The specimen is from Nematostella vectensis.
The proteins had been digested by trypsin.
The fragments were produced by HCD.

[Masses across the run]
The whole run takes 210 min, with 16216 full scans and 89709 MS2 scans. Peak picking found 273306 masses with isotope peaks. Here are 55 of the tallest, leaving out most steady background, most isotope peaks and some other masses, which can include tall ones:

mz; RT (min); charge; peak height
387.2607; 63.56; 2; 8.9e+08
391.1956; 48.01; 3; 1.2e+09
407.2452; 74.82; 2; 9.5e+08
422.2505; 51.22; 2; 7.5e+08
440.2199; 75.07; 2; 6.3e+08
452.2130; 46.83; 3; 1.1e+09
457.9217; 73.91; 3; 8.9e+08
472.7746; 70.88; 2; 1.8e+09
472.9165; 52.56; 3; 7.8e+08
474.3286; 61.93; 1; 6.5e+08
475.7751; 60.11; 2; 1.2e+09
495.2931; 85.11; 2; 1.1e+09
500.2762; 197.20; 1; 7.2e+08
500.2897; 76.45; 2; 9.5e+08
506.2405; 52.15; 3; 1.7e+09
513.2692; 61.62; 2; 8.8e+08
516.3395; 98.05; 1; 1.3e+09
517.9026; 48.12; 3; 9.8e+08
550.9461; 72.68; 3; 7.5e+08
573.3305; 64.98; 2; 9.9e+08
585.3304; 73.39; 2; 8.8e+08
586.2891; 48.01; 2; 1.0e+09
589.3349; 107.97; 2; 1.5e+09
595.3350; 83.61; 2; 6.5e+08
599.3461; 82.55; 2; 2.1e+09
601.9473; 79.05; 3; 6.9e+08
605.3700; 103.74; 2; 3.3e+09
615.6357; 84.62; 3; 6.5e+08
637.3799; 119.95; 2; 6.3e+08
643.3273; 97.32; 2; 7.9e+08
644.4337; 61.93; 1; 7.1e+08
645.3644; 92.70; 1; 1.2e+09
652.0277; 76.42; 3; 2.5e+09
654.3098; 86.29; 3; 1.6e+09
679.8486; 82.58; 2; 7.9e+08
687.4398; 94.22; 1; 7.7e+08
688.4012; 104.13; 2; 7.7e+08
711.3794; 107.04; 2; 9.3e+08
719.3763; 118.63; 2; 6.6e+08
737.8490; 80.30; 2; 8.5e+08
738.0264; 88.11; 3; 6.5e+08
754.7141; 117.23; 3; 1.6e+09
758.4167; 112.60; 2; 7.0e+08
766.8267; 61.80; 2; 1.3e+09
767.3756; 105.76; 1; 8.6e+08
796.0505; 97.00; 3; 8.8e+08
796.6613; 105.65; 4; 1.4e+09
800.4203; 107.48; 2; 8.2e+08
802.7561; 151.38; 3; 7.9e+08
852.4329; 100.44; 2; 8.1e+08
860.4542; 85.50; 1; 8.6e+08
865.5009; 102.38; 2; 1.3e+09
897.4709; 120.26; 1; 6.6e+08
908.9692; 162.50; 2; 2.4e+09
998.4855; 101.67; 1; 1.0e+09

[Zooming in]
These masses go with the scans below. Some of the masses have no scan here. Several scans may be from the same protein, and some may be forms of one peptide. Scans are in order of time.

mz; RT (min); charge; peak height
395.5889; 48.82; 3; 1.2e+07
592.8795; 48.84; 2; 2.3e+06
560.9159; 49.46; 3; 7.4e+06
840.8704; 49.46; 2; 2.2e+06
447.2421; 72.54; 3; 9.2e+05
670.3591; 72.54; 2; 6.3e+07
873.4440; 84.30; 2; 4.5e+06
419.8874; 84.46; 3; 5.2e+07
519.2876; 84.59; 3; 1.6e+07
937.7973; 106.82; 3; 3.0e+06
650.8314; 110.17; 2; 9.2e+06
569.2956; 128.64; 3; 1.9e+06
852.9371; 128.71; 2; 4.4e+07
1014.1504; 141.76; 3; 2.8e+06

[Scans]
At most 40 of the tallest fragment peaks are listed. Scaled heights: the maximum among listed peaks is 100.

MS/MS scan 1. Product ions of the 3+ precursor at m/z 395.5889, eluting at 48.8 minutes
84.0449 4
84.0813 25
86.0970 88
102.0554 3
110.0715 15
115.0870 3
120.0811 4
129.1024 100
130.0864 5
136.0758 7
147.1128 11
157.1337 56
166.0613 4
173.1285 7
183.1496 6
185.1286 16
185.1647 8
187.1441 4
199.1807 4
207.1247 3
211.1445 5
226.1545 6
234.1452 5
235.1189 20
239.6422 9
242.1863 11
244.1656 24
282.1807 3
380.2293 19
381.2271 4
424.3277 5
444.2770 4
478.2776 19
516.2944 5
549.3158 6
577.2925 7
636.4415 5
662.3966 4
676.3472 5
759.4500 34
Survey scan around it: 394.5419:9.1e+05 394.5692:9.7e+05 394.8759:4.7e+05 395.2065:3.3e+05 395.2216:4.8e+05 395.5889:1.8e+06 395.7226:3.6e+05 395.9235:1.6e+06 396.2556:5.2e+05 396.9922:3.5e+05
Candidate: ALLKPLAPHPK
How sure: 99%
Also possible: none
Source protein: Alanine--glyoxylate aminotransferase (NEMVEDRAFT_v1g112567, A7SBV0)
Assignments: y1-H2O = 129.1024, imm(L/I) = 86.0970, a2 = 157.1337, y7 = 759.4500, imm(K-NH3) = 84.0813, y2 = 244.1656, internal PH = 235.1189, y7++ = 380.2293, y4 = 478.2776, b2 = 185.1286, imm(H) = 110.0715, internal LK = 242.1863, y1 = 147.1128, y4++ = 239.6422, internal PL-CO = 183.1496, y5 = 549.3158, y2-H2O = 226.1545, internal PLAPH = 516.2944, b6 = 636.4415, internal PL = 211.1445, y1-NH3 = 130.0864, y3 = 381.2271, y8++ = 444.2770, y6 = 662.3966, internal PLA = 282.1807, internal PH-CO = 207.1247

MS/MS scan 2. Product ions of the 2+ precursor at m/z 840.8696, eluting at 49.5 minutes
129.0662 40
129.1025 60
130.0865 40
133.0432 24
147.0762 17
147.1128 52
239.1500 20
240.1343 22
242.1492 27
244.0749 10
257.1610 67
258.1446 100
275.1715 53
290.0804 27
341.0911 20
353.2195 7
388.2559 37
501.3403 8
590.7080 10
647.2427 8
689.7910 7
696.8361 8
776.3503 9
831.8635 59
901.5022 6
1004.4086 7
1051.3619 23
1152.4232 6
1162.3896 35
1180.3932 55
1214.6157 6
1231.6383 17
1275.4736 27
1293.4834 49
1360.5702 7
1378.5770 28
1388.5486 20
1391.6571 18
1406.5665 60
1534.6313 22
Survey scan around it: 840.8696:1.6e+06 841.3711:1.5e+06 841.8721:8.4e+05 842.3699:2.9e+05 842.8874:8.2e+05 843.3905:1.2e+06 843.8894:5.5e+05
Candidate: EC(cam)C(cam)GGSERDEILQK
How sure: 99%
Also possible: none
Source protein: Uncharacterized protein (NEMVEDRAFT_v1g200176, A7RPJ1)
Assignments: y2-NH3 = 258.1446, y2-H2O = 257.1610, y1-H2O = 129.1025, b12 = 1406.5665, prec-H2O++ = 831.8635, b10 = 1180.3932, y2 = 275.1715, y1 = 147.1128, b11 = 1293.4834, y1-NH3 = 130.0865, y3 = 388.2559, b10-H2O = 1162.3896, a12 = 1378.5770, b11-H2O = 1275.4736, b2 = 290.0804, internal LQ = 242.1492, imm(C(cam)) = 133.0432, b9 = 1051.3619, b13 = 1534.6313, b12-H2O = 1388.5486, y12 = 1391.6571, y11 = 1231.6383, b10++ = 590.7080, y13++ = 776.3503, y4 = 501.3403, b11++ = 647.2427, y11-NH3 = 1214.6157, y7 = 901.5022

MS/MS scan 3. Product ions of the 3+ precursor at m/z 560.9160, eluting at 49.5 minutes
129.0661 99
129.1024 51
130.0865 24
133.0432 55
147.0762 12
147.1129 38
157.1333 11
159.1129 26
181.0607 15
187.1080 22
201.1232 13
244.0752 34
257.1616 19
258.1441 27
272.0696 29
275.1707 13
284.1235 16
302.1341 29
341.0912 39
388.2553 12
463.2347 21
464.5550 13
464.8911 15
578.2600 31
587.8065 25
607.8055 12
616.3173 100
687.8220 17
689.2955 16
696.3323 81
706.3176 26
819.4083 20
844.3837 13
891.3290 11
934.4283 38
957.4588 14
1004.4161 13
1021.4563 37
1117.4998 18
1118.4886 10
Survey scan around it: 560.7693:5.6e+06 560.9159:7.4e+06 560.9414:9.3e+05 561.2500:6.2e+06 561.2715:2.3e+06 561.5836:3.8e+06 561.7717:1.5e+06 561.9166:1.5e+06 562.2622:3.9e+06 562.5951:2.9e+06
Same neutral mass as scan 2, at another charge and at about the same time. Shared peaks include that scan's y1, y2 and y3.
Candidate: EC(cam)C(cam)GGSERDEILQK
How sure: 90%
Also possible: none
Source protein: Uncharacterized protein (NEMVEDRAFT_v1g200176, A7RPJ1)
Assignments: y11++ = 616.3173, y12++ = 696.3323, imm(C(cam)) = 133.0432, y1-H2O = 129.1024, y1 = 147.1129, b2-H2O = 272.0696, y2-NH3 = 258.1441, y10++ = 587.8065, y1-NH3 = 130.0865, y2-H2O = 257.1616, y12-NH3++ = 687.8220, y12+++ iso1 = 464.8911, y2 = 275.1707, y12+++ = 464.5550, y11-NH3++ = 607.8055, y3 = 388.2553

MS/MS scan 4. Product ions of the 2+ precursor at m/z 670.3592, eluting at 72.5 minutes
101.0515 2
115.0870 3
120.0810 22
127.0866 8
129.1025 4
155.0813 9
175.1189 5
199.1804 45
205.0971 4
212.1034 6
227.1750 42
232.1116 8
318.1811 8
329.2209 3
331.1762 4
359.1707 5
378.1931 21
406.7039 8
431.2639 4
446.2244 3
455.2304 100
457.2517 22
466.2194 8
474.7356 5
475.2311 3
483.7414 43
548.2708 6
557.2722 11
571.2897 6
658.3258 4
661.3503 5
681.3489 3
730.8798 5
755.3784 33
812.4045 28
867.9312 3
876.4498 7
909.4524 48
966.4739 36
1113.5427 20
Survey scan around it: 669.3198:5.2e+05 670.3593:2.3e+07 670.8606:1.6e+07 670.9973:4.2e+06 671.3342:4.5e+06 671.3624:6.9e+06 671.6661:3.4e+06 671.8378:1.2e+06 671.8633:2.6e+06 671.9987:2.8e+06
Candidate: LLFGPGPSNPNAR
How sure: 99%
Also possible: none
Source protein: Alanine--glyoxylate aminotransferase (NEMVEDRAFT_v1g112567, A7SBV0)
Assignments: y9++ = 455.2304, y9 = 909.4524, a2 = 199.1804, y10++ = 483.7414, b2 = 227.1750, y10 = 966.4739, y7 = 755.3784, y8 = 812.4045, imm(F) = 120.0810, y4 = 457.2517, y7++ = 378.1931, y11 = 1113.5427, y11++ = 557.2722, internal GP = 155.0813, y8++ = 406.7039, internal GP-CO = 127.0866, internal LFG = 318.1811, internal NP = 212.1034, y11-H2O++ = 548.2708, y5 = 571.2897, y10-H2O++ = 474.7356, y1 = 175.1189, internal FGPG = 359.1707, prec-H2O++ = 661.3503, y6 = 658.3258, b4 = 431.2639, internal FG = 205.0971, y10-NH3++ = 475.2311, y9-H2O++ = 446.2244

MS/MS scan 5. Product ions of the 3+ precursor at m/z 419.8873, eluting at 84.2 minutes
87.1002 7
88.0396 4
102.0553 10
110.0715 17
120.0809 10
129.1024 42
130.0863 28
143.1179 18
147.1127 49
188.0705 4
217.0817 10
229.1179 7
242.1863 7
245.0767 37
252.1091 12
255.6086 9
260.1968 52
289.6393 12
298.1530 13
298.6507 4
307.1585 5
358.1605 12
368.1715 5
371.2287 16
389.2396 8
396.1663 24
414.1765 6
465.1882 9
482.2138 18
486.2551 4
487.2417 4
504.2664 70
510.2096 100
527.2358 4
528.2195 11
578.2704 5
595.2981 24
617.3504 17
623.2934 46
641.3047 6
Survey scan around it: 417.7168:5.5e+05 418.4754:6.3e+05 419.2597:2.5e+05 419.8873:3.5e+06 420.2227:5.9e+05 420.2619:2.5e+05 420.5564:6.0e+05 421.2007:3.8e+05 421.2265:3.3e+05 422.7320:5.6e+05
Candidate: EFHNILDEIK
How sure: 99%
Also possible: none
Source protein: Alanine--glyoxylate aminotransferase (NEMVEDRAFT_v1g112567, A7SBV0)
Assignments: b4-H2O = 510.2096, y4 = 504.2664, y2 = 260.1968, y1 = 147.1127, b5-H2O = 623.2934, y1-H2O = 129.1024, internal DE = 245.0767, y1-NH3 = 130.0863, b3-H2O = 396.1663, y5 = 617.3504, imm(H) = 110.0715, y3-H2O = 371.2287, internal LDE = 358.1605, internal HN = 252.1091, b4 = 528.2195, internal DE-CO = 217.0817, a1 = 102.0553, imm(F) = 120.0809, b4-H2O++ = 255.6086, y3 = 389.2396, internal LD = 229.1179, y2-H2O = 242.1863, b3 = 414.1765, b5 = 641.3047, y4-NH3 = 487.2417, y4-H2O = 486.2551, imm(D) = 88.0396

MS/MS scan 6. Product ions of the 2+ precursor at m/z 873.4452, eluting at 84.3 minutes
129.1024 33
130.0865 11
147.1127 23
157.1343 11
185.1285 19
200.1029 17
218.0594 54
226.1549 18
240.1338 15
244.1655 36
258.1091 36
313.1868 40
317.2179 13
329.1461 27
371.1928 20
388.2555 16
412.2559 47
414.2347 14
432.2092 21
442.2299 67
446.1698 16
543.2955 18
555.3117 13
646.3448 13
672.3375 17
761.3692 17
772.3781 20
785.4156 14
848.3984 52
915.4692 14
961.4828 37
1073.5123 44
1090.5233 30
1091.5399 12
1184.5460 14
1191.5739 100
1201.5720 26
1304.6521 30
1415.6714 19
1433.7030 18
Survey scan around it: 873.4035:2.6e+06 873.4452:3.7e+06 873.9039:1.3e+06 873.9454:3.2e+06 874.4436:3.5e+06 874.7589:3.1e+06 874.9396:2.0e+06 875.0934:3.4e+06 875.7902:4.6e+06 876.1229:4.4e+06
Candidate: IAQEITELSDEEAAVK
How sure: 99%
Also possible: none
Source protein: Uncharacterized protein (NEMVEDRAFT_v1g205769, A7S2H1)
Assignments: y11 = 1191.5739, b4 = 442.2299, y8 = 848.3984, b3 = 313.1868, y9 = 961.4828, internal QE = 258.1091, y1-H2O = 129.1024, y12 = 1304.6521, y10 = 1090.5233, internal AQE = 329.1461, y1 = 147.1127, internal QEI = 371.1928, y14-H2O++ = 772.3781, b2 = 185.1285, y13 = 1433.7030, internal AQ = 200.1029, y7 = 761.3692, y4 = 388.2555, a4 = 414.2347, y6 = 646.3448, b5 = 555.3117, y3 = 317.2179, y1-NH3 = 130.0865, a2 = 157.1343

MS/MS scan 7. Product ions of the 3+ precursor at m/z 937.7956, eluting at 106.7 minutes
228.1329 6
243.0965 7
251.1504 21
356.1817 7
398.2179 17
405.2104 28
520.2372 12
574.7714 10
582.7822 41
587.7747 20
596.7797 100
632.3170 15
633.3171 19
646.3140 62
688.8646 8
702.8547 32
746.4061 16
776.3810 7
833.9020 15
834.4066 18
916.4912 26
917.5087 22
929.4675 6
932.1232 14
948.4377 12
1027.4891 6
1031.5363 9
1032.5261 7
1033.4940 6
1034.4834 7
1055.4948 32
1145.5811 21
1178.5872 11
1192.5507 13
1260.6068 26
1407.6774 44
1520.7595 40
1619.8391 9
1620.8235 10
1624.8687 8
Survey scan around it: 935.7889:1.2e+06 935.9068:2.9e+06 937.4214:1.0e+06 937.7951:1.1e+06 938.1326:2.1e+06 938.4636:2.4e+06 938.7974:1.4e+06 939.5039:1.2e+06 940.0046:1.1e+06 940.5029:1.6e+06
Candidate: (ac)-AEIARPNC(cam)THVIFDNDGLLLDTER
How sure: 99%
Also possible: none
Source protein: pseudouridine 5'-phosphatase (NEMVEDRAFT_v1g191239, A7SM45)
Assignments: b10++ = 596.7797, b11++ = 646.3140, y12 = 1407.6774, y13 = 1520.7595, b12++ = 702.8547, b9 = 1055.4948, y3 = 405.2104, y11 = 1260.6068, y10 = 1145.5811, b10-H2O++ = 587.7747, y5 = 633.3171, b14++ iso1 = 834.4066, y6 = 746.4061, b14++ = 833.9020, prec-NH3+++ = 932.1232, b10 = 1192.5507, b16++ = 948.4377, y4 = 520.2372, y9 = 1031.5363, y14 = 1619.8391, b3 = 356.1817, b2 = 243.0965, b13++ = 776.3810, y16++ = 929.4675, b18++ = 1033.4940

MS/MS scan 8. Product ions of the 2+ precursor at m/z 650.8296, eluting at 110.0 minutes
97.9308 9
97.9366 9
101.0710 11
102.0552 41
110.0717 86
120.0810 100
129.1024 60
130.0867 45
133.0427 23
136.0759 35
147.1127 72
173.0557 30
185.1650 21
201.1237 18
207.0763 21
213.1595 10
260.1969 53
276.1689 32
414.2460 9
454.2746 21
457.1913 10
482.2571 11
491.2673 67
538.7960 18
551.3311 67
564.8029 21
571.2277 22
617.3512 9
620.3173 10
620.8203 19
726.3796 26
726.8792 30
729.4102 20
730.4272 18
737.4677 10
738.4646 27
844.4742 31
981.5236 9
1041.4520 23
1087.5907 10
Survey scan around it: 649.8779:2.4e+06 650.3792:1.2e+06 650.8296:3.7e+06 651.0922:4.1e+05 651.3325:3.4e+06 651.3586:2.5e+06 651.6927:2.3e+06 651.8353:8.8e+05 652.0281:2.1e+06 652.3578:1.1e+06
Compared with scan 5, this peptide measures about 43.00 Da heavier. Shared peaks include scan 5's y1, y2 and y5. Moved by the same mass: scan 5's b3 to 457.1913, b4 to 571.2277.
Candidate: (carb)-EFHNILDEIK
How sure: 90%
Also possible: none
Source protein: Alanine--glyoxylate aminotransferase (NEMVEDRAFT_v1g112567, A7SBV0)
Assignments: imm(F) = 120.0810, imm(H) = 110.0717, y1 = 147.1127, y8++ = 491.2673, y1-H2O = 129.1024, y2 = 260.1969, y1-NH3 = 130.0867, imm(E) = 102.0552, y7 = 844.4742, b1 = 173.0557, b8 = 1041.4520, b4 = 571.2277, y9++ = 564.8029, y6 = 730.4272, y8-H2O++ = 482.2571, b3 = 457.1913, y8 = 981.5236, y5 = 617.3512

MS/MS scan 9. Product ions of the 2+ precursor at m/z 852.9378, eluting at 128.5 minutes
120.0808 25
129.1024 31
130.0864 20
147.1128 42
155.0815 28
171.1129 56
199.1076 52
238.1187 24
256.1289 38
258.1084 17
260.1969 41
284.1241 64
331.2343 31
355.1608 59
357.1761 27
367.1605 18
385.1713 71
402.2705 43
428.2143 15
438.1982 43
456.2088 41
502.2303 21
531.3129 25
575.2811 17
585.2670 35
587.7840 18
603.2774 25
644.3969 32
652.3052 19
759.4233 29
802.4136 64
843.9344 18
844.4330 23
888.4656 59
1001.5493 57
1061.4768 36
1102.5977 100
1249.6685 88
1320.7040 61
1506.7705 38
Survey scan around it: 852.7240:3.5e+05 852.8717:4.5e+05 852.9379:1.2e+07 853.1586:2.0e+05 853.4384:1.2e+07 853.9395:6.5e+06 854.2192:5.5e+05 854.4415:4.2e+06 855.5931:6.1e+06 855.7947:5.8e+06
Candidate: TPGEAFTLEDIEAALK
How sure: 99%
Also possible: none
Source protein: Alanine--glyoxylate aminotransferase (NEMVEDRAFT_v1g112567, A7SBV0)
Assignments: y10 = 1102.5977, y11 = 1249.6685, b4 = 385.1713, y15++ = 802.4136, internal PGE = 284.1241, y12 = 1320.7040, internal PGEA = 355.1608, y8 = 888.4656, y9 = 1001.5493, a2 = 171.1129, b2 = 199.1076, b5-H2O = 438.1982, y4 = 402.2705, y1 = 147.1128, y2 = 260.1969, b5 = 456.2088, b3 = 256.1289, y14 = 1506.7705, b10 = 1061.4768, b6-H2O = 585.2670, y6 = 644.3969, y1-H2O = 129.1024, y3 = 331.2343, y7 = 759.4233, internal PG = 155.0815, a4 = 357.1761, imm(F) = 120.0808, y5 = 531.3129, b6 = 603.2774, b3-H2O = 238.1187, prec-H2O++ iso1 = 844.4330, internal PGEAF = 502.2303, y1-NH3 = 130.0864, b4-H2O = 367.1605, prec-H2O++ = 843.9344, internal GEA = 258.1084, a6 = 575.2811, a5 = 428.2143

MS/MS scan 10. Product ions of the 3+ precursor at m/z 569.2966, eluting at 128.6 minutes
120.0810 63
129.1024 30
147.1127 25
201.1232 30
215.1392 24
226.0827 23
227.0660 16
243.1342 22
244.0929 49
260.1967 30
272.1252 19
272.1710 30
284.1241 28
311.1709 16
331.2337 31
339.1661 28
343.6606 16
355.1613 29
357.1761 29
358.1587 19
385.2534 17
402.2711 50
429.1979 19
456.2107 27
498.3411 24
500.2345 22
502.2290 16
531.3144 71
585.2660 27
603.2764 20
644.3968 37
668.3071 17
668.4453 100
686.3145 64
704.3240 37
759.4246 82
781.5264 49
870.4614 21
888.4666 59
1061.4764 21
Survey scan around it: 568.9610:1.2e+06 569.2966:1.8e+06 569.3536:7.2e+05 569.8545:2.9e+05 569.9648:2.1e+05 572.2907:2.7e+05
Candidate: TPGEAFTLEDIEAALK selected as M+1
How sure: 98%
Also possible: none
Source protein: Alanine--glyoxylate aminotransferase (NEMVEDRAFT_v1g112567, A7SBV0)
Assignments: y7 = 759.4246, y5 = 531.3144, b7-H2O = 686.3145, imm(F) = 120.0810, y8 = 888.4666, y4 = 402.2711, b7 = 704.3240, y6 = 644.3968, y3 = 331.2337, y2 = 260.1967, y1-H2O = 129.1024, internal PGEA = 355.1613, internal PGE = 284.1241, b5 = 456.2107, b6-H2O = 585.2660, y1 = 147.1127, internal TL = 215.1392, internal LE = 243.1342, b10 = 1061.4764, y8-H2O = 870.4614, b6 = 603.2764, internal EAA = 272.1252, internal DIEA = 429.1979, internal LED = 358.1587, internal PGEAF = 502.2290

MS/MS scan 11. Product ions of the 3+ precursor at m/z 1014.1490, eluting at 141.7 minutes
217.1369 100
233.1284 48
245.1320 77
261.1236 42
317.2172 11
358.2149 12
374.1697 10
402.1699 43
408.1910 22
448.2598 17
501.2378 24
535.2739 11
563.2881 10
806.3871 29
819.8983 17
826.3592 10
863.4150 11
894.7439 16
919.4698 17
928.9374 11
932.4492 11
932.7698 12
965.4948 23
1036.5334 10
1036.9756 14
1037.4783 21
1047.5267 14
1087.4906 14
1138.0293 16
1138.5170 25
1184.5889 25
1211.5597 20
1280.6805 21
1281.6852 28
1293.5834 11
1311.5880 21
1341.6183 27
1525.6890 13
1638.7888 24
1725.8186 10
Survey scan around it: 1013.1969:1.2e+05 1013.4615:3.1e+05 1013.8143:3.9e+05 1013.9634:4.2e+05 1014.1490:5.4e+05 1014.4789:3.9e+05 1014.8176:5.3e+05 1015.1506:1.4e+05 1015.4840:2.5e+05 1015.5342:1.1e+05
Candidate: MILPYFTTTDMSPDEIHQLGWDMLGK selected as M+1
How sure: 99%
Also possible: none
Source protein: Uncharacterized protein (NEMVEDRAFT_v1g205769, A7S2H1)
Assignments: a2 = 217.1369, b2 = 245.1320, internal PY-CO = 233.1284, internal PY = 261.1236, y7 = 806.3871, y23++ = 1341.6183, y10 = 1184.5889, y14 = 1638.7888, internal PYF = 408.1910, y18++ iso1 = 1037.4783, y21++ = 1211.5597, y8 = 919.4698, y4 = 448.2598, y14++ = 819.8983, y20++ = 1138.0293, y23+++ = 894.7439, y9 = 1047.5267, y18++ = 1036.9756, y19++ = 1087.4906, b3 = 358.2149, y16++ = 928.9374, y15++ = 863.4150, y3 = 317.2172, y15 = 1725.8186, y5 = 563.2881

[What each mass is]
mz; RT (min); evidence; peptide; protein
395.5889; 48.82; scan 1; ALLKPLAPHPK; Alanine--glyoxylate aminotransferase (A7SBV0)
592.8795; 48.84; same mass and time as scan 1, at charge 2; ALLKPLAPHPK; Alanine--glyoxylate aminotransferase (A7SBV0)
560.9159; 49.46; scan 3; EC(cam)C(cam)GGSERDEILQK; Uncharacterized protein (A7RPJ1)
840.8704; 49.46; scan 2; EC(cam)C(cam)GGSERDEILQK; Uncharacterized protein (A7RPJ1)
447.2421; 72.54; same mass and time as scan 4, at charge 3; LLFGPGPSNPNAR; Alanine--glyoxylate aminotransferase (A7SBV0)
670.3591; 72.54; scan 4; LLFGPGPSNPNAR; Alanine--glyoxylate aminotransferase (A7SBV0)
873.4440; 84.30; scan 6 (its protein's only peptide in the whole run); IAQEITELSDEEAAVK; Uncharacterized protein (A7S2H1) (rests on one peptide)
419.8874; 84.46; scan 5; EFHNILDEIK; Alanine--glyoxylate aminotransferase (A7SBV0)
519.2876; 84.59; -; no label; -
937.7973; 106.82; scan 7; (ac)-AEIARPNC(cam)THVIFDNDGLLLDTER; pseudouridine 5'-phosphatase (A7SM45)
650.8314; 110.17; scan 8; (carb)-EFHNILDEIK; Alanine--glyoxylate aminotransferase (A7SBV0)
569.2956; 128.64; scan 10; TPGEAFTLEDIEAALK selected as M+1; Alanine--glyoxylate aminotransferase (A7SBV0)
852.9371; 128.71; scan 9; TPGEAFTLEDIEAALK; Alanine--glyoxylate aminotransferase (A7SBV0)
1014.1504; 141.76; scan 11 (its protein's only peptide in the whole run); MILPYFTTTDMSPDEIHQLGWDMLGK selected as M+1; Uncharacterized protein (A7S2H1) (rests on one peptide)

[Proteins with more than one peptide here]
- Scans 1, 4, 5, 8, 9 and 10: 4 peptides of Alanine--glyoxylate aminotransferase (NEMVEDRAFT_v1g112567, A7SBV0). These scans cover residues 12-35, 51-60 and 128-143 of its 393 residues.
- Scans 6 and 11: 2 peptides of Uncharacterized protein (NEMVEDRAFT_v1g205769, A7S2H1). These scans cover residues 283-308 and 476-491 of its 1101 residues.